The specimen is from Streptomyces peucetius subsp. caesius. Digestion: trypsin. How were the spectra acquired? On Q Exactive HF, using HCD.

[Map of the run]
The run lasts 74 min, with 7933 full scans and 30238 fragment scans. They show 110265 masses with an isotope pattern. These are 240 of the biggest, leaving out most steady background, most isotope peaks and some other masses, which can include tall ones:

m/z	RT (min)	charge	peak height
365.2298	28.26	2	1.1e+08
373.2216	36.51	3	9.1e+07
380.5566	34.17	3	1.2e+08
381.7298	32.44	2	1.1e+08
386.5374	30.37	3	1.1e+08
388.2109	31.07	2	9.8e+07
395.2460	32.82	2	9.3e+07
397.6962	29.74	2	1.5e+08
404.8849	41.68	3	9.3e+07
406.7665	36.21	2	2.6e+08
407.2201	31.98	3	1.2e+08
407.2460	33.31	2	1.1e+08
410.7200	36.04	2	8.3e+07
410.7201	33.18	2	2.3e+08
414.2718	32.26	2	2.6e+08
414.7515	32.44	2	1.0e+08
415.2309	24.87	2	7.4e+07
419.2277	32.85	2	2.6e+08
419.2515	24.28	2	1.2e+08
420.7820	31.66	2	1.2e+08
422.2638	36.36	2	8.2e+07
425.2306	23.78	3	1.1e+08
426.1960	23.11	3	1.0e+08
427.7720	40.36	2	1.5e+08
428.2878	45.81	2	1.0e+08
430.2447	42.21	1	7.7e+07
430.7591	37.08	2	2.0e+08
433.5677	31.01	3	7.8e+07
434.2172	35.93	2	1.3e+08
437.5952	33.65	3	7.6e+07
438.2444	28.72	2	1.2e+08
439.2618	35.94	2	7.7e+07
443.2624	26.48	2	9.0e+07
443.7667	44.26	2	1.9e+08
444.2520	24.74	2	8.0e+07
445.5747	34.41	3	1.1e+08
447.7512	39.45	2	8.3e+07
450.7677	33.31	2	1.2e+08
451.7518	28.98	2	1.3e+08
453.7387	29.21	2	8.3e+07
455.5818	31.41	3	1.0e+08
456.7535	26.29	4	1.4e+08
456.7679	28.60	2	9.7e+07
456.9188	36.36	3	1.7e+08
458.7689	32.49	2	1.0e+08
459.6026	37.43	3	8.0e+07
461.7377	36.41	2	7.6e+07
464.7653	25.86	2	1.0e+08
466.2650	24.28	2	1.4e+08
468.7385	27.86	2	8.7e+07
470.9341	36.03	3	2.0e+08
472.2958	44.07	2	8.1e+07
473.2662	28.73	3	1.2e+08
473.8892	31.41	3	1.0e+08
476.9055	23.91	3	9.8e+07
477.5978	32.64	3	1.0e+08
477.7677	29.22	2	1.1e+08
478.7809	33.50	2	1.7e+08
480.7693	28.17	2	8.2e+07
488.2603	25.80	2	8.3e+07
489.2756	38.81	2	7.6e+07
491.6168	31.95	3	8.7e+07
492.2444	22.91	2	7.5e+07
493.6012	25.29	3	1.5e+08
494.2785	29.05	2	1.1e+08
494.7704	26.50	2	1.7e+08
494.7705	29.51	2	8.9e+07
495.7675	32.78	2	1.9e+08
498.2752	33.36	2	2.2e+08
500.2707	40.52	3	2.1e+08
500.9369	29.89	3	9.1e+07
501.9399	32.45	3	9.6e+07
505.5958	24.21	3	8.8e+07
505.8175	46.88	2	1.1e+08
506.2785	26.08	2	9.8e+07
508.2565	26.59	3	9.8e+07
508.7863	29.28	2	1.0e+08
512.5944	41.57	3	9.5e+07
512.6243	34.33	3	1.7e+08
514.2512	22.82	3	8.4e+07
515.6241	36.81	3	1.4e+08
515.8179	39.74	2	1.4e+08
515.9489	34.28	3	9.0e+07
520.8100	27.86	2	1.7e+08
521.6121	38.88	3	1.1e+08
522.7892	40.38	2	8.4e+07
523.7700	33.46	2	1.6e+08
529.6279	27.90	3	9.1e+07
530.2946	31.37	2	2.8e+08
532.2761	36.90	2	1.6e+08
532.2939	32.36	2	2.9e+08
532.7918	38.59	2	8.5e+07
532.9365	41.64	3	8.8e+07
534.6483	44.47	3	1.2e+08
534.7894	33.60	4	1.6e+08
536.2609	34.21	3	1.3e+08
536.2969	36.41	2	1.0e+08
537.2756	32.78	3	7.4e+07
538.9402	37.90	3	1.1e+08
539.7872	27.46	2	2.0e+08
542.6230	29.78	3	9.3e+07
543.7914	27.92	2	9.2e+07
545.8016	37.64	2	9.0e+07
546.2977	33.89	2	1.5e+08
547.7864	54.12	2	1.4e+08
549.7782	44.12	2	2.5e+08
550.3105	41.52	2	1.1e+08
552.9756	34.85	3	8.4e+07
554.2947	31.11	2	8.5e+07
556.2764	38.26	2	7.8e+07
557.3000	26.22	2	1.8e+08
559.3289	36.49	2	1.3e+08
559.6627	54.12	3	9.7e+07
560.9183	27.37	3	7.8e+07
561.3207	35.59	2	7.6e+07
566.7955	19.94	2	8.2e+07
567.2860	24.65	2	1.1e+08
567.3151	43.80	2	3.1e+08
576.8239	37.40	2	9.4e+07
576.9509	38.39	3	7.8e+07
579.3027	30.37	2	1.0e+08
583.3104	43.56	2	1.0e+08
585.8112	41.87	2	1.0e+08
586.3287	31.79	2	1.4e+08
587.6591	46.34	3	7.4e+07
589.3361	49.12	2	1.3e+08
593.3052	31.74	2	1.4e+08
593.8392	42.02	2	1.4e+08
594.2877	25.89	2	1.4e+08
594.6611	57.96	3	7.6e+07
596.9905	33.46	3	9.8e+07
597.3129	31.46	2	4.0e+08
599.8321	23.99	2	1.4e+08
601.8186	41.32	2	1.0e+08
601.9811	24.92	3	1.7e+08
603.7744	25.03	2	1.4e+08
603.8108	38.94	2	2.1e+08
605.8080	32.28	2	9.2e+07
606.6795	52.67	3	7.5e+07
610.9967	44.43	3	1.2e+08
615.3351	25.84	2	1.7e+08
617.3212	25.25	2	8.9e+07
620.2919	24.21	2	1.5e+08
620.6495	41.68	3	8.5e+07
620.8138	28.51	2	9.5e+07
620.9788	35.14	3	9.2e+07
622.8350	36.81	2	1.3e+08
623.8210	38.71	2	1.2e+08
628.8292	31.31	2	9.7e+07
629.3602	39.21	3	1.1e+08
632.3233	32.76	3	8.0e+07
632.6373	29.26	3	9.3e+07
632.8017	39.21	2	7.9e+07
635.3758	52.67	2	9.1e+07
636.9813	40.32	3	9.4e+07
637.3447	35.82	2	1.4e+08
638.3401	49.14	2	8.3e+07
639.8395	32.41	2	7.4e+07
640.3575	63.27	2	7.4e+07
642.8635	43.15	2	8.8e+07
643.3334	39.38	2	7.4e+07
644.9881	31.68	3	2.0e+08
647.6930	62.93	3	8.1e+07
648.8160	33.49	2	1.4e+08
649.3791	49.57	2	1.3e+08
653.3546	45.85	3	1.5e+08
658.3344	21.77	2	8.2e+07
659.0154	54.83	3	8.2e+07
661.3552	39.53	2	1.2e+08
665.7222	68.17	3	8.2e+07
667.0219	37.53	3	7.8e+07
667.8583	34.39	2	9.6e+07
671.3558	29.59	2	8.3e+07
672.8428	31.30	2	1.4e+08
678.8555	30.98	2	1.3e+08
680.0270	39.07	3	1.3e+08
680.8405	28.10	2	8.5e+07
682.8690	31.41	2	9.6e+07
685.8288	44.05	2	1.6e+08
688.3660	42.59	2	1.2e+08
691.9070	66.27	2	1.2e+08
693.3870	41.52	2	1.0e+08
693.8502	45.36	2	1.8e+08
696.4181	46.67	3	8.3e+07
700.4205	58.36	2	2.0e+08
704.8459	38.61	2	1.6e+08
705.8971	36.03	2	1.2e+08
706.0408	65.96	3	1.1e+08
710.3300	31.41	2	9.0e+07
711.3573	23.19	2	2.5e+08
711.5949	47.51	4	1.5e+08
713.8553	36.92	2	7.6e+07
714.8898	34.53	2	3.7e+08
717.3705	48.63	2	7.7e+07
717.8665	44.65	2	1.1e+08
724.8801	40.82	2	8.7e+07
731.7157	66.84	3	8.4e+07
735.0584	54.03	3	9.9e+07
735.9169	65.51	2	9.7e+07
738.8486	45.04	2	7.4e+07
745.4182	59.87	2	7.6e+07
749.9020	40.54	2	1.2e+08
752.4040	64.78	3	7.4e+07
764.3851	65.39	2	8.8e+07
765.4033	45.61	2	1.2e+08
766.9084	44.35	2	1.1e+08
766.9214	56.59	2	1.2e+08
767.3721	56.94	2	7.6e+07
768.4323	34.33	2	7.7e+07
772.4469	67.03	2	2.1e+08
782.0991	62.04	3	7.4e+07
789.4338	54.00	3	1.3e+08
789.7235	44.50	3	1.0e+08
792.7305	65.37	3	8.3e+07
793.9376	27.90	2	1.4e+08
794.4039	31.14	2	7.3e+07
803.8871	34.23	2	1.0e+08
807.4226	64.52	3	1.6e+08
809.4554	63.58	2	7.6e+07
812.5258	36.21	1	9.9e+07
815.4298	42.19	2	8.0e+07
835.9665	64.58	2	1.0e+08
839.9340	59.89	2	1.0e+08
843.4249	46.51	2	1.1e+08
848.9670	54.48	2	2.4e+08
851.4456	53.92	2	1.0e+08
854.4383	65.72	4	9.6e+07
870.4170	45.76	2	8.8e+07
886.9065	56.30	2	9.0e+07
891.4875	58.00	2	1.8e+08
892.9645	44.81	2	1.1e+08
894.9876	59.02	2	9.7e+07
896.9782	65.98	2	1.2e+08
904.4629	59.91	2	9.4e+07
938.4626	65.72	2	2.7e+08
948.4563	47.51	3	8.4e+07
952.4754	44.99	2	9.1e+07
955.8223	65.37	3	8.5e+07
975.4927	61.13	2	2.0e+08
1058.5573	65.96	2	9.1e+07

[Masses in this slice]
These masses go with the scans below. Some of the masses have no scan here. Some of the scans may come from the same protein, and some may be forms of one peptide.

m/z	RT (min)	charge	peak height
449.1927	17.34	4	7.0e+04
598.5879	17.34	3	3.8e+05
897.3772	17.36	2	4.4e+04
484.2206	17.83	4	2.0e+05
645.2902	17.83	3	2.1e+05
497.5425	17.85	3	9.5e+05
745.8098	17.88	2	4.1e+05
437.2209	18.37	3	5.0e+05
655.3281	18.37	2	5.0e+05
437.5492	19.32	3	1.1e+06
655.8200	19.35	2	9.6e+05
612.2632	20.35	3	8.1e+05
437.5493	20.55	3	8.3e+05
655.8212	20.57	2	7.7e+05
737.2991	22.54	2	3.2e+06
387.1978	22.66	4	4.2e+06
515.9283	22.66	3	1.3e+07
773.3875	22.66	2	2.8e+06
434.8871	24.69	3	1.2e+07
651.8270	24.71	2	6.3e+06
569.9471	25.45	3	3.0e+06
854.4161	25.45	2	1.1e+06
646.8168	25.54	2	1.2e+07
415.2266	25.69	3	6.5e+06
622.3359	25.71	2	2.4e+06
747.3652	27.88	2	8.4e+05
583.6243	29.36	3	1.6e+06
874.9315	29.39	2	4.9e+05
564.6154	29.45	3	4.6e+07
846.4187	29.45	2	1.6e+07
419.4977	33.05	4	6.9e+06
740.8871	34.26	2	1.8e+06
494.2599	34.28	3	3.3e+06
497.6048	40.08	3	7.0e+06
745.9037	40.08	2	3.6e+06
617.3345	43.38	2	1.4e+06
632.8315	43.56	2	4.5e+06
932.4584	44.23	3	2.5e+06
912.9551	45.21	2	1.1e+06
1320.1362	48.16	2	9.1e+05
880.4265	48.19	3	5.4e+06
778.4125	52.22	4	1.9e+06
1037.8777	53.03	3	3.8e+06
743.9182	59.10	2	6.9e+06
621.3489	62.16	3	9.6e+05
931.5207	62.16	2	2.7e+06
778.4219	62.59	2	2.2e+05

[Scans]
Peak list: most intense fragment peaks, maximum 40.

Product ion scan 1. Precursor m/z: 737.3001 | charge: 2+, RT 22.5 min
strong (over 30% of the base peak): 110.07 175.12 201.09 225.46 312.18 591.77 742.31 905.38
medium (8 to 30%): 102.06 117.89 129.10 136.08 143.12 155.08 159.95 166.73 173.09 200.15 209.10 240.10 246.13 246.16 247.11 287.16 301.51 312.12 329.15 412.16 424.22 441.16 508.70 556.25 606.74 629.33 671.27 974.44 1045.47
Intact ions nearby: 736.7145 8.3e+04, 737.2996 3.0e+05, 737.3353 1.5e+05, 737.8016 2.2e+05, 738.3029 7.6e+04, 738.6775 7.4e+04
Proposed peptide: (pyro)-QEAEQYADEDHR, probability 0.99
Protein: Chaperone protein DnaK (dnaK, A0ABY6IB50)
Annotated peaks: 102.06 [E immonium] | 110.07 [H immonium] | 136.08 [Y immonium] | 173.09 [int(EA-CO)] | 175.12 [y1] | 201.09 [int(EA)] | 312.12 [b3] | 312.18 [y2] | 329.15 [int(AEQ)] | 441.16 [b4] | 556.25 [y4] | 671.27 [y5] | 742.31 [y6] | 905.38 [y7]

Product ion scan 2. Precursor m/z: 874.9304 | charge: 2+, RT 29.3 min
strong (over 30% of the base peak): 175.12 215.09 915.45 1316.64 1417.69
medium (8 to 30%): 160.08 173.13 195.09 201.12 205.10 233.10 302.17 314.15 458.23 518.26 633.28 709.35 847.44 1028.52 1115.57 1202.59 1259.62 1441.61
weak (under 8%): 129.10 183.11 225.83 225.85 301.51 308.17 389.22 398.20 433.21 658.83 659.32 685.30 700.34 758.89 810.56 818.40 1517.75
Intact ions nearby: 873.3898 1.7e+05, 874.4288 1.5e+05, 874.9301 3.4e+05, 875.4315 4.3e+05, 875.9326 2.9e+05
Proposed peptide: MTVTGGSSLPK(cam)DEVDR, probability 0.90
Protein: Chaperone protein DnaK (dnaK, A0ABY6IB50)
Annotated peaks: 173.13 [int(TV-CO)] | 175.12 [y1] | 183.11 [int(TV-H2O)] | 201.12 [int(TV)] | 205.10 [a2] | 215.09 [b2-H2O] | 233.10 [b2] | 302.17 [int(TVT)] | 314.15 [b3-H2O] | 389.22 [y3] | 398.20 [int(PK(cam)D)] | 433.21 [b4] | 518.26 [y4] | 633.28 [y5] | 658.83 [y12²⁺] | 700.34 [y13-H2O²⁺] | 709.35 [y13²⁺] | 758.89 [y14²⁺] | 818.40 [y6] | 915.45 [y7] | 1028.52 [y8] | 1115.57 [y9] | 1202.59 [y10] | 1259.62 [y11] | 1316.64 [y12] | 1417.69 [y13]

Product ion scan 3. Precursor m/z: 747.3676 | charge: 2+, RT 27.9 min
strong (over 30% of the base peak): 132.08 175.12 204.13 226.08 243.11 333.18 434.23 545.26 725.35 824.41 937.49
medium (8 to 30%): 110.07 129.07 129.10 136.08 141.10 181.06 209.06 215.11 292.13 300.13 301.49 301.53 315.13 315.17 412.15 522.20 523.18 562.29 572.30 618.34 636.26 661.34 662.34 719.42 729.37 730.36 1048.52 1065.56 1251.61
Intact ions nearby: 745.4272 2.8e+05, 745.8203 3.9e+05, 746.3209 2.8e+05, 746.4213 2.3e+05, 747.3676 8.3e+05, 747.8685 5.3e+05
Proposed peptide: NQGEQLVYQTEK(cam), probability 0.45; or NQGEQLVYQTE(cam)K, probability 0.30
Protein: Chaperone protein DnaK (dnaK, A0ABY6IB50), if the peptide is right
Annotated peaks (best match): 136.08 [Y immonium] | 204.13 [y1] | 215.11 [a2] | 226.08 [b2-NH3] | 243.11 [b2] | 292.13 [int(YQ)] | 300.13 [b3] | 315.13 [int(QGE)] | 315.17 [y2-H2O] | 333.18 [y2] | 412.15 [b4-NH3] | 434.23 [y3] | 545.26 [y4-NH3] | 562.29 [y4] | 725.35 [y5] | 824.41 [y6] | 937.49 [y7] | 1048.52 [y8-NH3] | 1065.56 [y8] | 1251.61 [y10]

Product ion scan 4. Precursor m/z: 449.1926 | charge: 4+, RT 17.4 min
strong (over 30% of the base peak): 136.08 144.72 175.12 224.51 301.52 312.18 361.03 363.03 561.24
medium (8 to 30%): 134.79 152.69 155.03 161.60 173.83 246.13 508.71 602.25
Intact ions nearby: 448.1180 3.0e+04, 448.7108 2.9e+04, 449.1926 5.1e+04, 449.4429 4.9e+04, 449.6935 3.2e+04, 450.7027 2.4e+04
Proposed peptide: M(ox)RQEAEQYADEDHR, probability 0.60
Protein: Chaperone protein DnaK (dnaK, A0ABY6IB50), if the peptide is right
Annotated peaks: 136.08 [Y immonium] | 175.12 [y1] | 312.18 [y2] | 508.71 [y8-NH3²⁺] | 561.24 [b4]

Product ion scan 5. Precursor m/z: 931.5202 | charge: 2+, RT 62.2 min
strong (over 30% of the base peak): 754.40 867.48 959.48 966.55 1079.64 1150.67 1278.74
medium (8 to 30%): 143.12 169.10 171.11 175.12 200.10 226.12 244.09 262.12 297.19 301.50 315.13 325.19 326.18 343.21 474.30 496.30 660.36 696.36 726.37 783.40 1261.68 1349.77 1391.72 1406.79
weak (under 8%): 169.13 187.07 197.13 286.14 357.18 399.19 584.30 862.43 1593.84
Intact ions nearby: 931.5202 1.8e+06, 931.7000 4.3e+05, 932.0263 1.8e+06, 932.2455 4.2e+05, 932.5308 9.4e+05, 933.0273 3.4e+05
Proposed peptide: GLVDAGAQALVIPAGWPAR, probability 0.99
Annotated peaks: 143.12 [a2] | 169.10 [int(PA)] | 171.11 [b2] | 175.12 [y1] | 187.07 [int(DA)] | 200.10 [int(AQ)] | 226.12 [int(PAG)] | 244.09 [int(DAG)] | 286.14 [int(VDA)] | 315.13 [int(DAGA)] | 326.18 [y3-NH3] | 343.21 [y3] | 584.30 [b7] | 754.40 [y7] | 783.40 [b9] | 867.48 [y8] | 966.55 [y9] | 1079.64 [y10] | 1150.67 [y11] | 1278.74 [y12] | 1349.77 [y13] | 1406.79 [y14]

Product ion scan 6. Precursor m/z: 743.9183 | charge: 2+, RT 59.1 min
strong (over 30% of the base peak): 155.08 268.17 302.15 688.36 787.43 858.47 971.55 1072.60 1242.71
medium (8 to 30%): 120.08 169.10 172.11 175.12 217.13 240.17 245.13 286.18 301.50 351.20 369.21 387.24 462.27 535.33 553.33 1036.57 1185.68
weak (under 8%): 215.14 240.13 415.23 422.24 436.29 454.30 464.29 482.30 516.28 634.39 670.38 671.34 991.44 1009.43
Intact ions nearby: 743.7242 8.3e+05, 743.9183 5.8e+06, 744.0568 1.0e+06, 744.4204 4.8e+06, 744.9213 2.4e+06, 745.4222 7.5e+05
Proposed peptide: FPGLTLAVPESSLR, probability 0.99
Annotated peaks: 120.08 [F immonium] | 155.08 [int(PG)] | 175.12 [y1] | 215.14 [int(LT)] | 217.13 [a2] | 245.13 [b2] | 268.17 [int(PGL)] | 286.18 [int(TLA)] | 302.15 [b3] | 369.21 [int(PGLT)] | 387.24 [a4] | 415.23 [b4] | 462.27 [y4] | 482.30 [int(PGLTL)] | 516.28 [b5] | 553.33 [int(PGLTLA)] | 670.38 [y13²⁺] | 671.34 [y6-NH3] | 688.36 [y6] | 787.43 [y7] | 858.47 [y8] | 971.55 [y9] | 1072.60 [y10] | 1185.68 [y11] | 1242.71 [y12]

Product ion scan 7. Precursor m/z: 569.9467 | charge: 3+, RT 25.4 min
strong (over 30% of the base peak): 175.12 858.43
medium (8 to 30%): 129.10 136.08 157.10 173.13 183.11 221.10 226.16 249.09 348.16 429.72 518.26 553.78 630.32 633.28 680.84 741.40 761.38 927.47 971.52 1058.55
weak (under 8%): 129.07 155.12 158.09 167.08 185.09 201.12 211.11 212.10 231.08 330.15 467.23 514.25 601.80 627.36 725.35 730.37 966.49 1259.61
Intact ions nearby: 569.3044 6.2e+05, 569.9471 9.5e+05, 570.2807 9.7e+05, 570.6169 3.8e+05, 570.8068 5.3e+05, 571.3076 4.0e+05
Against scan 2, the neutral mass is about 41.03 Da lighter. The peaks in common include that scan's y1, y4 and y5.
Proposed peptide: M(ox)TVTGGSSLPKDEVDR, probability 0.99
Protein: Chaperone protein DnaK (dnaK, A0ABY6IB50)
Annotated peaks: 158.09 [y1-NH3] | 173.13 [int(TV-CO)] | 175.12 [y1] | 183.11 [int(TV-H2O)] | 185.09 [b2-CH4SO] | 201.12 [int(TV)] | 221.10 [a2] | 226.16 [int(PK)] | 231.08 [b2-H2O] | 249.09 [b2] | 330.15 [b3-H2O] | 348.16 [b3] | 429.72 [y7²⁺] | 518.26 [y4] | 601.80 [y11²⁺] | 630.32 [y12²⁺] | 633.28 [y5] | 680.84 [y13²⁺] | 730.37 [y14²⁺] | 761.38 [y6] | 858.43 [y7] | 971.52 [y8] | 1058.55 [y9] | 1259.61 [y12]

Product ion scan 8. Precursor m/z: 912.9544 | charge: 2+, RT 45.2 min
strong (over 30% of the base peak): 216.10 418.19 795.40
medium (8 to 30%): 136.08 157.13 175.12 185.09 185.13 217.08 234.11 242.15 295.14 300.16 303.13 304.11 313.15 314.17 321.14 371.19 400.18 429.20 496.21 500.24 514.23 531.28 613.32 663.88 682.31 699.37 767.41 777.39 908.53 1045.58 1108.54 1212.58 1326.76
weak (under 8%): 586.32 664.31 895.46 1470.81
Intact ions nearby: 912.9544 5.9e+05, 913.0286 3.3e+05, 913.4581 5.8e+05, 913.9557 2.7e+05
Proposed peptide: ALDALEPGTGGGSPALPSQS, probability 0.98
Annotated peaks: 157.13 [a2] | 185.09 [int(SP)] | 185.13 [b2] | 216.10 [y2-H2O] | 217.08 [y2-NH3] | 234.11 [y2] | 295.14 [int(PSQ-H2O)] | 300.16 [b3] | 303.13 [y3-H2O] | 304.11 [y3-NH3] | 313.15 [int(PSQ)] | 314.17 [int(ALE)] | 321.14 [y3] | 371.19 [b4] | 400.18 [y4-H2O] | 418.19 [y4] | 429.20 [int(DALE)] | 531.28 [y5] | 613.32 [b6] | 699.37 [y7] | 1212.58 [y14]

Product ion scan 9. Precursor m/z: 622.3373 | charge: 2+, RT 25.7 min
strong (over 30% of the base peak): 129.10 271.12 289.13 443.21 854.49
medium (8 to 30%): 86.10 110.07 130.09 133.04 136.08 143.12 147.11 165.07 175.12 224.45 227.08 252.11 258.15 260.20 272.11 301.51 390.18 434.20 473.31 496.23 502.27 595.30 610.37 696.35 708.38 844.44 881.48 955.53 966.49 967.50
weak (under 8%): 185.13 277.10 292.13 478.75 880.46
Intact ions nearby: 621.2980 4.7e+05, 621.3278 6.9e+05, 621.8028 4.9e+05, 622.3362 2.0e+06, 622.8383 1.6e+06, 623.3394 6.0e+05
Proposed peptide: C(cam)KTPFHNVIK, probability 0.99
Protein: Chaperone protein DnaK (dnaK, A0ABY6IB50)
Annotated peaks: 86.10 [L/I immonium] | 110.07 [H immonium] | 129.10 [y1-H2O] | 130.09 [y1-NH3] | 133.04 [a1] | 147.11 [y1] | 252.11 [int(HN)] | 260.20 [y2] | 271.12 [b2-H2O] | 272.11 [b2-NH3] | 289.13 [b2] | 390.18 [b3] | 434.20 [b7-H2O²⁺] | 443.21 [b7²⁺] | 473.31 [y4] | 496.23 [int(PFHN)] | 595.30 [int(PFHNV)] | 610.37 [y5] | 708.38 [int(PFHNVI)] | 854.49 [y7] | 955.53 [y8]

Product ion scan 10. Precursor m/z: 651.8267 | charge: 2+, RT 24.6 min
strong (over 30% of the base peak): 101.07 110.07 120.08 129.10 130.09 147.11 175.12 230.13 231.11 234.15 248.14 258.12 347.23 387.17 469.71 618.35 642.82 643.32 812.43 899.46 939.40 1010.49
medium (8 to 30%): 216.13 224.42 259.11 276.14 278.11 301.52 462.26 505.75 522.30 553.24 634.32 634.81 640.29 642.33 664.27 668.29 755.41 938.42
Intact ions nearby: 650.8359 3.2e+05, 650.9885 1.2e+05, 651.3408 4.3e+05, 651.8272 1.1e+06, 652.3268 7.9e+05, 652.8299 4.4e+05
Proposed peptide: QFQSGHGVDLSK, probability 0.99
Protein: Chaperone protein DnaK (dnaK, A0ABY6IB50)
Annotated peaks: 101.07 [a1] | 110.07 [H immonium] | 120.08 [F immonium] | 129.10 [y1-H2O] | 130.09 [y1-NH3] | 147.11 [y1] | 216.13 [y2-H2O] | 234.15 [y2] | 248.14 [a2] | 258.12 [b2-H2O] | 259.11 [b2-NH3] | 276.14 [b2] | 347.23 [y3] | 387.17 [b3-NH3] | 462.26 [y4] | 469.71 [b9-H2O²⁺] | 505.75 [y10-NH3²⁺] | 618.35 [y6] | 642.82 [precursor-H2O²⁺] | 643.32 [precursor-NH3²⁺] | 668.29 [b6-NH3] | 755.41 [y7] | 812.43 [y8] | 899.46 [y9] | 938.42 [b9-H2O] | 939.40 [b9-NH3] | 1010.49 [y10-NH3]

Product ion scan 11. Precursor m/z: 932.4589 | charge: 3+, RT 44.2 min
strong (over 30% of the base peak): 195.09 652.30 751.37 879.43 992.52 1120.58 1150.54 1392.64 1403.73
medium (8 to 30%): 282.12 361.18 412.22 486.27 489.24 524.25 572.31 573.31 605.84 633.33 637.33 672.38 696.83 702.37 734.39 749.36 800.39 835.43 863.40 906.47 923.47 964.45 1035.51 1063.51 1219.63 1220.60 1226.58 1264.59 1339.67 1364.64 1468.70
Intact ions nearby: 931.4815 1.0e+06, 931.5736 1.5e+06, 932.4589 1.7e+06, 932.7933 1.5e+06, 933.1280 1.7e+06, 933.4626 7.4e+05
Proposed peptide: RSEIFTTAEDNQPSVQIQVYQGER, probability 0.99
Protein: Chaperone protein DnaK (dnaK, A0ABY6IB50)
Annotated peaks: 361.18 [y3] | 412.22 [int(QPSV)] | 486.27 [b4] | 489.24 [y4] | 633.33 [b5] | 652.30 [y5] | 696.83 [b12²⁺] | 702.37 [y12²⁺] | 734.39 [b6] | 751.37 [y6] | 835.43 [b7] | 879.43 [y7] | 906.47 [b8] | 992.52 [y8] | 1035.51 [b9] | 1120.58 [y9] | 1150.54 [b10] | 1219.63 [y10] | 1264.59 [b11] | 1364.64 [a12] | 1392.64 [b12] | 1403.73 [y12]

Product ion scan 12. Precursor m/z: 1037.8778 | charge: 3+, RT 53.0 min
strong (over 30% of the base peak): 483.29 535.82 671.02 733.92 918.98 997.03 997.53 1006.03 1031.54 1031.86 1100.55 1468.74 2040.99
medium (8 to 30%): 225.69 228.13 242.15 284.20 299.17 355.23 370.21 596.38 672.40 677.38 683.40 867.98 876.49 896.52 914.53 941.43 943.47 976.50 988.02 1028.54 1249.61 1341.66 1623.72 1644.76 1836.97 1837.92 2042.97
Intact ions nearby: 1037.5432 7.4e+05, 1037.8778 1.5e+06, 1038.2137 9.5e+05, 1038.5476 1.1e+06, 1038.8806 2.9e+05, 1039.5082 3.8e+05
Proposed peptide: LAVQALSSQSN(deam)GSDREIPADRLEVAVLDR with an M+1 precursor, probability 0.90
Annotated peaks: 228.13 [int(VQ)] | 284.20 [b3] | 299.17 [int(AVQ)] | 370.21 [int(AVQA)] | 483.29 [b5] | 535.82 [y9²⁺] | 596.38 [b6] | 672.40 [y6] | 677.38 [y12²⁺] | 683.40 [b7] | 733.92 [y13²⁺] | 867.98 [y15-NH3²⁺] | 876.49 [y15²⁺] | 896.52 [y8-H2O] | 914.53 [y8] | 997.03 [y18-H2O²⁺] | 997.53 [y18-NH3²⁺] | 1006.03 [y18²⁺] | 1031.54 [precursor-H2O³⁺] | 1031.86 [precursor-NH3³⁺] | 1100.55 [b11] | 1249.61 [y23-NH3²⁺] | 1341.66 [y25-NH3²⁺] | 1468.74 [b28²⁺] | 2040.99 [b20]

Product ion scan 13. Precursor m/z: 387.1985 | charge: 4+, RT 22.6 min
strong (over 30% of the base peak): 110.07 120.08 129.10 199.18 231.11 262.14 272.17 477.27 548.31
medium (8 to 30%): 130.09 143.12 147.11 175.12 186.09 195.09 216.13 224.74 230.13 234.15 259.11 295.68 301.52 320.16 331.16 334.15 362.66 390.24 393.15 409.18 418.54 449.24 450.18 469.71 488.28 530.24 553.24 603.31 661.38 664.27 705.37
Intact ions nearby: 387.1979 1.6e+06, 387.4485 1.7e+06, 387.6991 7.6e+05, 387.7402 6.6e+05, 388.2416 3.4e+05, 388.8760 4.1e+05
Relative to scan 10, the neutral mass is about 243.13 Da heavier. Recurring here: that scan's y1. Moved by the same mass: scan 10's y2 to 477.27 (y4 here), y4 to 705.37 (y6 here).
Proposed peptide: QFQSGHGVDLSKDK, probability 0.90
Protein: Chaperone protein DnaK (dnaK, A0ABY6IB50)
Annotated peaks: 110.07 [H immonium] | 120.08 [F immonium] | 129.10 [y1-H2O] | 130.09 [y1-NH3] | 147.11 [y1] | 230.13 [y4-H2O²⁺] | 259.11 [b2-NH3] | 262.14 [y2] | 295.68 [y5²⁺] | 331.16 [int(SKD)] | 334.15 [b6-H2O²⁺] | 362.66 [b7-H2O²⁺] | 390.24 [y3] | 409.18 [int(HGVD)] | 469.71 [b9-H2O²⁺] | 477.27 [y4] | 530.24 [b5-H2O] | 705.37 [y6]

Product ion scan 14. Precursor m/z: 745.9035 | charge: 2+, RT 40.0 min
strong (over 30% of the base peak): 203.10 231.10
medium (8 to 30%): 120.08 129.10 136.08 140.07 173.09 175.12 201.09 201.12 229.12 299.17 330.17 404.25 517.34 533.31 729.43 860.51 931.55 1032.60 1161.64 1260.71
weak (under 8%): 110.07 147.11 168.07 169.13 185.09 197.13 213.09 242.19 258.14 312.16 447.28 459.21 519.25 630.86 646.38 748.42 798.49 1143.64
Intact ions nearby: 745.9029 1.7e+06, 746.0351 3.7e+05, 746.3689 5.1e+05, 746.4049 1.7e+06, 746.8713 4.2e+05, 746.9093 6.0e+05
Proposed peptide: TEVETALTELKEK, probability 0.99
Protein: Chaperone protein DnaK (dnaK, A0ABY6IB50)
Annotated peaks: 129.10 [y1-H2O] | 147.11 [y1] | 173.09 [int(TA)] | 201.12 [int(EV-CO)] | 203.10 [a2] | 213.09 [b2-H2O] | 229.12 [int(EV)] | 231.10 [b2] | 242.19 [int(LK)] | 258.14 [y2-H2O] | 312.16 [b3-H2O] | 330.17 [b3] | 404.25 [y3] | 459.21 [b4] | 517.34 [y4] | 630.86 [y11²⁺] | 646.38 [y5] | 860.51 [y7] | 931.55 [y8] | 1032.60 [y9] | 1143.64 [y10-H2O] | 1161.64 [y10] | 1260.71 [y11]

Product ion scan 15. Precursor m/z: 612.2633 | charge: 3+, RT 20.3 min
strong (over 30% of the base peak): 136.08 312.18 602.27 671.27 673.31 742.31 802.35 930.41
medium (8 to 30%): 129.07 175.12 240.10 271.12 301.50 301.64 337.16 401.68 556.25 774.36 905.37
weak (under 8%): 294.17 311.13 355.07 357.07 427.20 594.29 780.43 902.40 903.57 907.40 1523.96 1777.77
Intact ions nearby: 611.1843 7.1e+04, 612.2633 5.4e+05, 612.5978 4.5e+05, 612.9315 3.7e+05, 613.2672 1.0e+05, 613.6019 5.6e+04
Relative to scan 1, this peptide measures about 361.18 Da heavier. Recurring here: that scan's y1, y2, y4, y5, y6 and y7. Shifted by that mass: scan 1's b3 to 673.31 (b5 here), b4 to 802.35 (b6 here).
Proposed peptide: (cam)-MRQEAEQYADEDHR, probability 0.55; or MRQE(cam)AEQYADEDHR, probability 0.10
Protein: Chaperone protein DnaK (dnaK, A0ABY6IB50), if the peptide is right
Annotated peaks (best match): 136.08 [Y immonium] | 175.12 [y1] | 294.17 [y2-H2O] | 301.64 [b4²⁺] | 312.18 [y2] | 337.16 [b5²⁺] | 401.68 [b6²⁺] | 427.20 [y3] | 556.25 [y4] | 602.27 [b4] | 671.27 [y5] | 673.31 [b5] | 742.31 [y6] | 774.36 [a6] | 802.35 [b6] | 905.37 [y7] | 930.41 [b7]

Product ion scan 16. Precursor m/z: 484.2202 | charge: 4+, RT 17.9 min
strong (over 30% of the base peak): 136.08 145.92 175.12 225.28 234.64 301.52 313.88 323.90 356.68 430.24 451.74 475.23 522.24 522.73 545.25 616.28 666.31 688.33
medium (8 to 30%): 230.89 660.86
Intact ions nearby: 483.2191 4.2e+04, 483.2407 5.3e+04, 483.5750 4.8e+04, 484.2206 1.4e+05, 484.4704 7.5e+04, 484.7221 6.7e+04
Proposed peptide: MRQEAEQYADEDHRR, probability 0.90
Protein: Chaperone protein DnaK (dnaK, A0ABY6IB50)
Annotated peaks: 136.08 [Y immonium] | 175.12 [y1] | 234.64 [y3²⁺] | 356.68 [y5²⁺] | 522.24 [y8-H2O²⁺] | 522.73 [y8-NH3²⁺] | 545.25 [b4] | 616.28 [b5]

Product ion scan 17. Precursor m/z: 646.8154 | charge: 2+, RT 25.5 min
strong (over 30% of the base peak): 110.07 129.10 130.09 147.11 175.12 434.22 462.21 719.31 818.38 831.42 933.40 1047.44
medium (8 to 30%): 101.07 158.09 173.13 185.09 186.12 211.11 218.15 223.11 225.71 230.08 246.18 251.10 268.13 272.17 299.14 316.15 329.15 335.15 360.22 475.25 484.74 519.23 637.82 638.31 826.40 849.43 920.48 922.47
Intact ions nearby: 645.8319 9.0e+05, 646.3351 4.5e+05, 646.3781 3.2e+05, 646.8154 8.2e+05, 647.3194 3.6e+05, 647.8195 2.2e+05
Proposed peptide: IN(-nh3)GGHGEAVDNVK, probability 0.75
Annotated peaks: 110.07 [H immonium] | 129.10 [y1-H2O] | 130.09 [y1-NH3] | 147.11 [y1] | 211.11 [b2] | 230.08 [int(DN)] | 246.18 [y2] | 251.10 [b3-NH3] | 268.13 [b3] | 329.15 [int(VDN)] | 360.22 [y3] | 434.22 [a5] | 462.21 [b5] | 475.25 [y4] | 484.74 [y9²⁺] | 519.23 [b6] | 638.31 [precursor-NH3²⁺] | 719.31 [b8] | 818.38 [b9] | 831.42 [y8] | 933.40 [b10] | 1047.44 [b11]

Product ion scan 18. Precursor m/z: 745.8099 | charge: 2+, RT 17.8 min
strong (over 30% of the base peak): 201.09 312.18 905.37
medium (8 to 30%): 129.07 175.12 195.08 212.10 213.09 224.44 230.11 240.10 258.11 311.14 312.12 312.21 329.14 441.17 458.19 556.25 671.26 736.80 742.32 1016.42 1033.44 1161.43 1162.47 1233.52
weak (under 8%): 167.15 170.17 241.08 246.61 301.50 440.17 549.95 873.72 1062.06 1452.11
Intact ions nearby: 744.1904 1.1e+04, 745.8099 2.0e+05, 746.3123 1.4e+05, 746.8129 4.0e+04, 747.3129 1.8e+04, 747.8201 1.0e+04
Relative to scan 1, this peptide measures about 17.02 Da heavier. Shared peaks include that scan's y1, y2, y4, y6 and y7. Moved by the same mass: scan 1's b3 to 329.14, b4 to 458.19.
Proposed peptide: QEAEQYADEDHR, probability 0.99
Protein: Chaperone protein DnaK (dnaK, A0ABY6IB50)
Annotated peaks: 175.12 [y1] | 201.09 [int(EA)] | 230.11 [a2] | 240.10 [b2-H2O] | 241.08 [b2-NH3] | 258.11 [b2] | 311.14 [b3-H2O] | 312.12 [b3-NH3] | 312.18 [y2] | 329.14 [b3] | 440.17 [b4-H2O] | 441.17 [b4-NH3] | 458.19 [b4] | 556.25 [y4] | 736.80 [precursor-H2O²⁺] | 742.32 [y6] | 905.37 [y7] | 1016.42 [y8-NH3] | 1033.44 [y8] | 1161.43 [b10-H2O] | 1162.47 [y9] | 1233.52 [y10]

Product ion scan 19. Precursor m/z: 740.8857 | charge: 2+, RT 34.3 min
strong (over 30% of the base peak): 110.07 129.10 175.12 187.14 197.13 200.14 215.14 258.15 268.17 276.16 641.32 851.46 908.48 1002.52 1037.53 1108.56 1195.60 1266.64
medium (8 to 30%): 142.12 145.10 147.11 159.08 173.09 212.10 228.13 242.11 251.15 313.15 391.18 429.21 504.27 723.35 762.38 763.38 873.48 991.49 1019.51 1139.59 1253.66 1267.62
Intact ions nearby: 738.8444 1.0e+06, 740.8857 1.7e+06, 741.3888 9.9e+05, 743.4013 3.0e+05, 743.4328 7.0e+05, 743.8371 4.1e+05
Proposed peptide: ITASAEGPLHLDEK, probability 0.99
Protein: Chaperone protein DnaK (dnaK, A0ABY6IB50)
Annotated peaks: 110.07 [H immonium] | 129.10 [y1-H2O] | 145.10 [int(TA-CO)] | 147.11 [y1] | 159.08 [int(AS)] | 173.09 [int(TA)] | 187.14 [a2] | 197.13 [b2-H2O] | 215.14 [b2] | 251.15 [int(LH)] | 258.15 [y2-H2O] | 268.17 [b3-H2O] | 276.16 [y2] | 391.18 [y3] | 504.27 [y4] | 641.32 [y5] | 851.46 [y7] | 908.48 [y8] | 1019.51 [y9-H2O] | 1037.53 [y9] | 1108.56 [y10] | 1195.60 [y11] | 1266.64 [y12]

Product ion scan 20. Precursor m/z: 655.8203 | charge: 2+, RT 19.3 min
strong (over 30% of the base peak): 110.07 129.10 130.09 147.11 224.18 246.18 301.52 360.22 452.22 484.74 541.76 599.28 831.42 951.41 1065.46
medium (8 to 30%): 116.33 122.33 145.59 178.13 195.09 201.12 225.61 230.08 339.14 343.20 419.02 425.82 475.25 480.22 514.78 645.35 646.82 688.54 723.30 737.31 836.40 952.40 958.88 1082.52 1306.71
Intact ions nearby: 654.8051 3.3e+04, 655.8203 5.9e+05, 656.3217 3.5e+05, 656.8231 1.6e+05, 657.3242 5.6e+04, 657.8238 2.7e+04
Proposed peptide: IN(deam)GGHGEAVDNVK, probability 0.99
Annotated peaks: 110.07 [H immonium] | 129.10 [y1-H2O] | 130.09 [y1-NH3] | 147.11 [y1] | 195.09 [int(GH)] | 201.12 [a2] | 230.08 [int(DN)] | 246.18 [y2] | 343.20 [y3-NH3] | 360.22 [y3] | 452.22 [a5] | 475.25 [y4] | 480.22 [b5] | 484.74 [y9²⁺] | 541.76 [y11²⁺] | 599.28 [y12²⁺] | 645.35 [y6] | 646.82 [precursor-H2O²⁺] | 737.31 [b8] | 831.42 [y8] | 836.40 [b9] | 951.41 [b10] | 1065.46 [b11] | 1082.52 [y11]

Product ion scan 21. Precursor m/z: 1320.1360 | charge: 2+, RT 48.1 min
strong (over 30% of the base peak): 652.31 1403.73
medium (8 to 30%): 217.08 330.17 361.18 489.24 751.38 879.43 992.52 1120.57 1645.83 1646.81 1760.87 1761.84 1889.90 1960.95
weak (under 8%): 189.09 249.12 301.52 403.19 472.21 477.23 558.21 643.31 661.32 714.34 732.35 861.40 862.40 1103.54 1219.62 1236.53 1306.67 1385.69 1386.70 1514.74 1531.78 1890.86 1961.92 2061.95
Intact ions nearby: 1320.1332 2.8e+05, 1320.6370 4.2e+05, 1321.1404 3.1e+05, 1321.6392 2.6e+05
Relative to scan 11, this peptide measures about 156.10 Da lighter. Shared peaks include scan 11's y3, y4, y5, y6, y7, y8, y9 and y12. Shifted by that mass: that scan's b4 to 330.17 (b3 here), b5 to 477.23 (b4 here), b12 to 1236.53 (b11 here).
Proposed peptide: SEIFTTAEDNQPSVQIQVYQGER, probability 0.99
Protein: Chaperone protein DnaK (dnaK, A0ABY6IB50)
Annotated peaks: 189.09 [a2] | 217.08 [b2] | 249.12 [int(FT)] | 330.17 [b3] | 361.18 [y3] | 472.21 [y4-NH3] | 477.23 [b4] | 489.24 [y4] | 652.31 [y5] | 661.32 [b6-H2O] | 732.35 [b7-H2O] | 751.38 [y6] | 861.40 [b8-H2O] | 862.40 [y7-NH3] | 879.43 [y7] | 992.52 [y8] | 1103.54 [y9-NH3] | 1120.57 [y9] | 1236.53 [b11] | 1306.67 [y11] | 1386.70 [y12-NH3] | 1403.73 [y12] | 1514.74 [y13-NH3] | 1531.78 [y13] | 1645.83 [y14] | 1760.87 [y15] | 1889.90 [y16] | 1960.95 [y17]

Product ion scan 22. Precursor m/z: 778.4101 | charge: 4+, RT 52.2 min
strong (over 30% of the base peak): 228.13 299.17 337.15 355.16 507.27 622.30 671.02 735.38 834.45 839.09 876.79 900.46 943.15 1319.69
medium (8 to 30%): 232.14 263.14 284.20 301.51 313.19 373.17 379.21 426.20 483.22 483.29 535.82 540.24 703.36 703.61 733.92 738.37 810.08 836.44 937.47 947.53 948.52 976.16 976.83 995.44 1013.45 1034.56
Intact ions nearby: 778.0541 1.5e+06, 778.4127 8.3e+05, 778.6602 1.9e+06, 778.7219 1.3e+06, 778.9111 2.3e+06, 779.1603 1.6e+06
Proposed peptide: LAVQALSSQSN(deam)GSDREIPADRLEVAVLDR, probability 0.65
Annotated peaks: 284.20 [b3] | 299.17 [int(AVQ)] | 313.19 [int(QAL)] | 483.29 [b5] | 535.82 [y9²⁺] | 671.02 [y18³⁺] | 733.92 [y13²⁺] | 738.37 [y20³⁺] | 810.08 [y22³⁺] | 839.09 [y23³⁺] | 876.79 [y24³⁺] | 900.46 [y25³⁺] | 943.15 [y26³⁺] | 976.16 [y27³⁺]

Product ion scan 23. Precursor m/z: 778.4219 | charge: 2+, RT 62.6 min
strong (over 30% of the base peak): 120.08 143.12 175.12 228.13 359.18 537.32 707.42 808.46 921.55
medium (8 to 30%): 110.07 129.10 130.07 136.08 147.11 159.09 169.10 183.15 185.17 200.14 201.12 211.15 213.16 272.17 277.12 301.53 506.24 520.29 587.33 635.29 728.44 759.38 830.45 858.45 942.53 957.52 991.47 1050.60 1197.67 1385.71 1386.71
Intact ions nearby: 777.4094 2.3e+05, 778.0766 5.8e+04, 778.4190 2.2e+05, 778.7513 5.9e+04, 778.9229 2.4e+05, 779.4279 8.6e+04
Proposed peptide: (cam)-LGMFELTGLPPAPR, probability 0.75
Protein: Chaperone protein DnaK (dnaK, A0ABY6IB50), if the peptide is right
Annotated peaks: 120.08 [F immonium] | 143.12 [a1] | 169.10 [int(PA)] | 175.12 [y1] | 183.15 [int(LP-CO)] | 200.14 [a2] | 211.15 [int(LP)] | 228.13 [b2] | 272.17 [y2] | 277.12 [int(FE)] | 359.18 [b3] | 506.24 [b4] | 520.29 [y5-NH3] | 537.32 [y5] | 635.29 [b5] | 707.42 [y7] | 808.46 [y8] | 921.55 [y9] | 1050.60 [y10] | 1197.67 [y11]

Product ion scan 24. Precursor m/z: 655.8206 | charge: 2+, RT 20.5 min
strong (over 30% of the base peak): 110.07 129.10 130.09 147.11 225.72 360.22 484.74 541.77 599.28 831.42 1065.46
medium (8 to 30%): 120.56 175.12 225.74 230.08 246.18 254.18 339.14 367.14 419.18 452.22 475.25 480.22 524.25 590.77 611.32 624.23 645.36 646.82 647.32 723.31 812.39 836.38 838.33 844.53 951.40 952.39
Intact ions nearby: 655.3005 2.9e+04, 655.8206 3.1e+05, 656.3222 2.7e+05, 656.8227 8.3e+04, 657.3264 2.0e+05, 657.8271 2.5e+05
The same precursor as scan 20. Recurring here: scan 20's y2, y3, y4, y6, y8, y9²⁺, y11²⁺ and y12²⁺.
Proposed peptide: IN(deam)GGHGEAVDNVK, probability 0.99
Annotated peaks: 110.07 [H immonium] | 129.10 [y1-H2O] | 130.09 [y1-NH3] | 147.11 [y1] | 230.08 [int(DN)] | 246.18 [y2] | 360.22 [y3] | 367.14 [int(N(deam)GGH)] | 452.22 [a5] | 475.25 [y4] | 480.22 [b5] | 484.74 [y9²⁺] | 541.77 [y11²⁺] | 590.77 [y12-NH3²⁺] | 599.28 [y12²⁺] | 645.36 [y6] | 646.82 [precursor-H2O²⁺] | 647.32 [precursor-NH3²⁺] | 831.42 [y8] | 836.38 [b9] | 951.40 [b10] | 1065.46 [b11]

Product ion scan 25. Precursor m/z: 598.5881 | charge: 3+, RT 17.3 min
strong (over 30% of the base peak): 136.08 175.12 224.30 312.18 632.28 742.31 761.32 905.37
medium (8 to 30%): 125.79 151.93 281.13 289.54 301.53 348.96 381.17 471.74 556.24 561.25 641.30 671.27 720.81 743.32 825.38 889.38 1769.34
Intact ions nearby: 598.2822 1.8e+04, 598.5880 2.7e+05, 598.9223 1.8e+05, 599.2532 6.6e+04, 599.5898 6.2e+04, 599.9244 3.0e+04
Relative to scan 18, the neutral mass is about 303.14 Da heavier. Recurring here: scan 18's y1, y2, y4, y6 and y7. Moved by the same mass: scan 18's b2 to 561.25 (b4 here), b3 to 632.28 (b5 here), b4 to 761.32 (b6 here).
Proposed peptide: M(ox)RQEAEQYADEDHR, probability 0.99
Protein: Chaperone protein DnaK (dnaK, A0ABY6IB50)
Annotated peaks: 136.08 [Y immonium] | 175.12 [y1] | 281.13 [b4²⁺] | 312.18 [y2] | 381.17 [b6²⁺] | 556.24 [y4] | 561.25 [b4] | 632.28 [b5] | 671.27 [y5] | 742.31 [y6] | 743.32 [b6-H2O] | 761.32 [b6] | 825.38 [b7-CH4SO] | 889.38 [b7] | 905.37 [y7]

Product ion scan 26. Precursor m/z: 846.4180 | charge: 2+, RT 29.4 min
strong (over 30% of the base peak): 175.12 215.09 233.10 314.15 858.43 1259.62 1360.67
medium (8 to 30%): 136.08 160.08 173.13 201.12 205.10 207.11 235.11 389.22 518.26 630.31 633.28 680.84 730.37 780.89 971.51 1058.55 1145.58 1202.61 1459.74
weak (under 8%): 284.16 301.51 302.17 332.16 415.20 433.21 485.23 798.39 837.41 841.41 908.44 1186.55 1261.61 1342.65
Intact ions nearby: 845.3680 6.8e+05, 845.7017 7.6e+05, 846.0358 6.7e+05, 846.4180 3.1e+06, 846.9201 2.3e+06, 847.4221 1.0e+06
Compared with scan 2, this peptide measures about 57.02 Da lighter. Shared peaks include scan 2's b2, b4, y1, y3, y4 and y5. Moved by the same mass: that scan's y7 to 858.43, y8 to 971.51, y9 to 1058.55, y10 to 1145.58, y11 to 1202.61.
Proposed peptide: MTVTGGSSLPKDEVDR, probability 0.99
Protein: Chaperone protein DnaK (dnaK, A0ABY6IB50)
Annotated peaks: 173.13 [int(TV-CO)] | 175.12 [y1] | 201.12 [int(TV)] | 205.10 [a2] | 215.09 [b2-H2O] | 233.10 [b2] | 284.16 [int(TVT-H2O)] | 302.17 [int(TVT)] | 314.15 [b3-H2O] | 332.16 [b3] | 389.22 [y3] | 415.20 [b4-H2O] | 433.21 [b4] | 518.26 [y4] | 630.31 [y12²⁺] | 633.28 [y5] | 680.84 [y13²⁺] | 730.37 [y14²⁺] | 780.89 [y15²⁺] | 837.41 [precursor-H2O²⁺] | 841.41 [y7-NH3] | 858.43 [y7] | 971.51 [y8] | 1058.55 [y9] | 1145.58 [y10] | 1202.61 [y11] | 1259.62 [y12] | 1342.65 [y13-H2O] | 1360.67 [y13] | 1459.74 [y14]

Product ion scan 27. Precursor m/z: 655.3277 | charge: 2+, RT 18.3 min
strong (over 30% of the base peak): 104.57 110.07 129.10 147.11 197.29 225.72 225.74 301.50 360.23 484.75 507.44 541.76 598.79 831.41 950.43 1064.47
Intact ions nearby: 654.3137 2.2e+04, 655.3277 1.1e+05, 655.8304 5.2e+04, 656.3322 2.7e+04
Against scan 20, the neutral mass is about 0.99 Da lighter. Recurring here: scan 20's y1, y3, y8, y9²⁺ and y11²⁺. Moved by the same mass, divided by the ion's charge: scan 20's b10 to 950.43, b11 to 1064.47, y12²⁺ to 598.79.
Proposed peptide: INGGHGEAVDNVK, probability 0.99
Annotated peaks: 110.07 [H immonium] | 129.10 [y1-H2O] | 147.11 [y1] | 360.23 [y3] | 484.75 [y9²⁺] | 541.76 [y11²⁺] | 598.79 [y12²⁺] | 831.41 [y8] | 950.43 [b10] | 1064.47 [b11]

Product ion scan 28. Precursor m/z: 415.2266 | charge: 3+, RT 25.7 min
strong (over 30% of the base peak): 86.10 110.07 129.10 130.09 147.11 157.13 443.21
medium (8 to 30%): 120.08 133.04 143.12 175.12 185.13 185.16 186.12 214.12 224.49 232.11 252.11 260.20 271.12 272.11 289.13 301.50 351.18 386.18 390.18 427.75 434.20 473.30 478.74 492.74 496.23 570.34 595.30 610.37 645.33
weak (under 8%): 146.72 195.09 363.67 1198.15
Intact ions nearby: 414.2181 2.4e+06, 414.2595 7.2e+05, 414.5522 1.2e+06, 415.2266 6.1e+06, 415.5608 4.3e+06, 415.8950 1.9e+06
Same neutral mass as scan 9, in a different charge state and at about the same time. The peaks in common include that scan's b2, b3, b7²⁺, y1, y2 and y5.
Proposed peptide: C(cam)KTPFHNVIK, probability 0.99
Protein: Chaperone protein DnaK (dnaK, A0ABY6IB50)
Annotated peaks: 86.10 [L/I immonium] | 110.07 [H immonium] | 120.08 [F immonium] | 129.10 [y1-H2O] | 130.09 [y1-NH3] | 133.04 [a1] | 147.11 [y1] | 186.12 [int(NV-CO)] | 214.12 [int(NV)] | 252.11 [int(HN)] | 260.20 [y2] | 271.12 [b2-H2O] | 272.11 [b2-NH3] | 289.13 [b2] | 351.18 [int(HNV)] | 386.18 [b6²⁺] | 390.18 [b3] | 427.75 [y7²⁺] | 434.20 [b7-H2O²⁺] | 443.21 [b7²⁺] | 492.74 [b8²⁺] | 496.23 [int(PFHN)] | 595.30 [int(PFHNV)] | 610.37 [y5]

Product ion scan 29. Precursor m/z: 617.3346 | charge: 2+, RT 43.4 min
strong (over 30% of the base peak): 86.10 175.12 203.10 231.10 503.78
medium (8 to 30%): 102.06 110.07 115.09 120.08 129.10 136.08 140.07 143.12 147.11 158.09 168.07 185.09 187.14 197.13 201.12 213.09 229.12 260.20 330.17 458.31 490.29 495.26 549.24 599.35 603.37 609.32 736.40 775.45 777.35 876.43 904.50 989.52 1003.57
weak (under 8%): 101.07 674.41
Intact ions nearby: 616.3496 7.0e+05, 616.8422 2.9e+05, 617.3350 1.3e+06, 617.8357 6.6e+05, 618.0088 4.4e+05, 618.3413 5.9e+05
Against scan 14, the neutral mass is about 257.14 Da lighter. The peaks in common include that scan's b2, b3 and y1. Moved by the same mass: scan 14's y4 to 260.20 (y2 here), y7 to 603.37 (y5 here), y8 to 674.41 (y6 here), y9 to 775.45 (y7 here), y10 to 904.50 (y8 here).
Proposed peptide: TEVETALTELK, probability 0.99
Protein: Chaperone protein DnaK (dnaK, A0ABY6IB50)
Annotated peaks: 86.10 [L/I immonium] | 102.06 [E immonium] | 129.10 [y1-H2O] | 147.11 [y1] | 203.10 [a2] | 213.09 [b2-H2O] | 231.10 [b2] | 260.20 [y2] | 330.17 [b3] | 490.29 [y4] | 603.37 [y5] | 674.41 [y6] | 775.45 [y7] | 904.50 [y8] | 1003.57 [y9]

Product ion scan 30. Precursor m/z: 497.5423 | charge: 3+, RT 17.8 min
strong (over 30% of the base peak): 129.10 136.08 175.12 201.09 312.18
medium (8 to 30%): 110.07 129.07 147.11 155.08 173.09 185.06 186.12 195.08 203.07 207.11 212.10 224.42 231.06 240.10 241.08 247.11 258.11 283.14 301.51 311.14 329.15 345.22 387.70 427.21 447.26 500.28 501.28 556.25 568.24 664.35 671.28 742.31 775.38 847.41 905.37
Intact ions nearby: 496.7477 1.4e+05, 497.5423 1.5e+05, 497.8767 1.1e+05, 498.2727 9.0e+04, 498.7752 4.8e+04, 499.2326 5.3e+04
The same neutral mass as scan 18, in a different charge state and at about the same time. Shared peaks include that scan's b2, b3, y1, y2, y4, y6 and y7.
Proposed peptide: QEAEQYADEDHR, probability 0.99
Protein: Chaperone protein DnaK (dnaK, A0ABY6IB50)
Annotated peaks: 110.07 [H immonium] | 136.08 [Y immonium] | 173.09 [int(EA-CO)] | 175.12 [y1] | 201.09 [int(EA)] | 240.10 [b2-H2O] | 241.08 [b2-NH3] | 258.11 [b2] | 311.14 [b3-H2O] | 312.18 [y2] | 329.15 [b3] | 427.21 [y3] | 556.25 [y4] | 568.24 [b5-H2O] | 671.28 [y5] | 742.31 [y6] | 905.37 [y7]

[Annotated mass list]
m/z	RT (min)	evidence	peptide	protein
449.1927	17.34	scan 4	M(ox)RQEAEQYADEDHR (uncertain)	dnaK, if the peptide is right
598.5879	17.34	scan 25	M(ox)RQEAEQYADEDHR	dnaK
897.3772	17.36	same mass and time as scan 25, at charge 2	M(ox)RQEAEQYADEDHR	dnaK
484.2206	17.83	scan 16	MRQEAEQYADEDHRR	dnaK
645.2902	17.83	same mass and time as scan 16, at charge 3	MRQEAEQYADEDHRR	dnaK
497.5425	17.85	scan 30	QEAEQYADEDHR	dnaK
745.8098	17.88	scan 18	QEAEQYADEDHR	dnaK
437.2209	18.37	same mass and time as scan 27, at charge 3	INGGHGEAVDNVK	-
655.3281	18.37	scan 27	INGGHGEAVDNVK	-
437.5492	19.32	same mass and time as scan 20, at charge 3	IN(deam)GGHGEAVDNVK	-
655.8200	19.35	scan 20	IN(deam)GGHGEAVDNVK	-
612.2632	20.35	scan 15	(cam)-MRQEAEQYADEDHR (uncertain)	dnaK, if the peptide is right
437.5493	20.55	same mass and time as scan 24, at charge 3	IN(deam)GGHGEAVDNVK	-
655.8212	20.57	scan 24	IN(deam)GGHGEAVDNVK	-
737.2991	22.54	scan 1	(pyro)-QEAEQYADEDHR	dnaK
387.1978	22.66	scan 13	QFQSGHGVDLSKDK	dnaK
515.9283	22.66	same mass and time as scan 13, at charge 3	QFQSGHGVDLSKDK	dnaK
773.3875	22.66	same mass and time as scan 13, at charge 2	QFQSGHGVDLSKDK	dnaK
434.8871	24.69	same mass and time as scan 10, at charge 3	QFQSGHGVDLSK	dnaK
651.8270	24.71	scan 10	QFQSGHGVDLSK	dnaK
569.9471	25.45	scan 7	M(ox)TVTGGSSLPKDEVDR	dnaK
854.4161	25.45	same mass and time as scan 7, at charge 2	M(ox)TVTGGSSLPKDEVDR	dnaK
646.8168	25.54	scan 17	IN(-nh3)GGHGEAVDNVK (uncertain)	-
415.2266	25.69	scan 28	C(cam)KTPFHNVIK	dnaK
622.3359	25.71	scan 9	C(cam)KTPFHNVIK	dnaK
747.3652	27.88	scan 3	NQGEQLVYQTEK(cam) (only a guess)	dnaK, if the peptide is right
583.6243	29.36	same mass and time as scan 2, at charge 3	MTVTGGSSLPK(cam)DEVDR	dnaK
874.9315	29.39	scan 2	MTVTGGSSLPK(cam)DEVDR	dnaK
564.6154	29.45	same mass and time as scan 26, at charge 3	MTVTGGSSLPKDEVDR	dnaK
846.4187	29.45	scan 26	MTVTGGSSLPKDEVDR	dnaK
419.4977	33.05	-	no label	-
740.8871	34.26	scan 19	ITASAEGPLHLDEK	dnaK
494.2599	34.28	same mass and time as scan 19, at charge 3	ITASAEGPLHLDEK	dnaK
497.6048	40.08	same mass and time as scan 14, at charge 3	TEVETALTELKEK	dnaK
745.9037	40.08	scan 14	TEVETALTELKEK	dnaK
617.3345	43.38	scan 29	TEVETALTELK	dnaK
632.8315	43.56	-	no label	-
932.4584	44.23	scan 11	RSEIFTTAEDNQPSVQIQVYQGER	dnaK
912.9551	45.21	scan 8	ALDALEPGTGGGSPALPSQS	-
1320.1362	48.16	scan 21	SEIFTTAEDNQPSVQIQVYQGER	dnaK
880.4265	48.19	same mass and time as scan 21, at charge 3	SEIFTTAEDNQPSVQIQVYQGER	dnaK
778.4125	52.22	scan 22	LAVQALSSQSN(deam)GSDREIPADRLEVAVLDR (uncertain)	-
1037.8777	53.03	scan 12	LAVQALSSQSN(deam)GSDREIPADRLEVAVLDR with an M+1 precursor	-
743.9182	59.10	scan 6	FPGLTLAVPESSLR	-
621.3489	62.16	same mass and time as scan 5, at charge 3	GLVDAGAQALVIPAGWPAR	-
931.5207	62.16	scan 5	GLVDAGAQALVIPAGWPAR	-
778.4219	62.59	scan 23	(cam)-LGMFELTGLPPAPR (uncertain)	dnaK, if the peptide is right

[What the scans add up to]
- Scans 1, 2, 7, 9, 10, 11, 13, 14, 16, 18, 19, 21, 25, 26, 28, 29 and 30: 12 peptides of Chaperone protein DnaK (dnaK, A0ABY6IB50). These scans cover residues 213-226, 256-269, 286-295, 393-416, 470-500 and 534-546 of its 613 residues. Scans 3, 4, 15 and 23 may belong here too.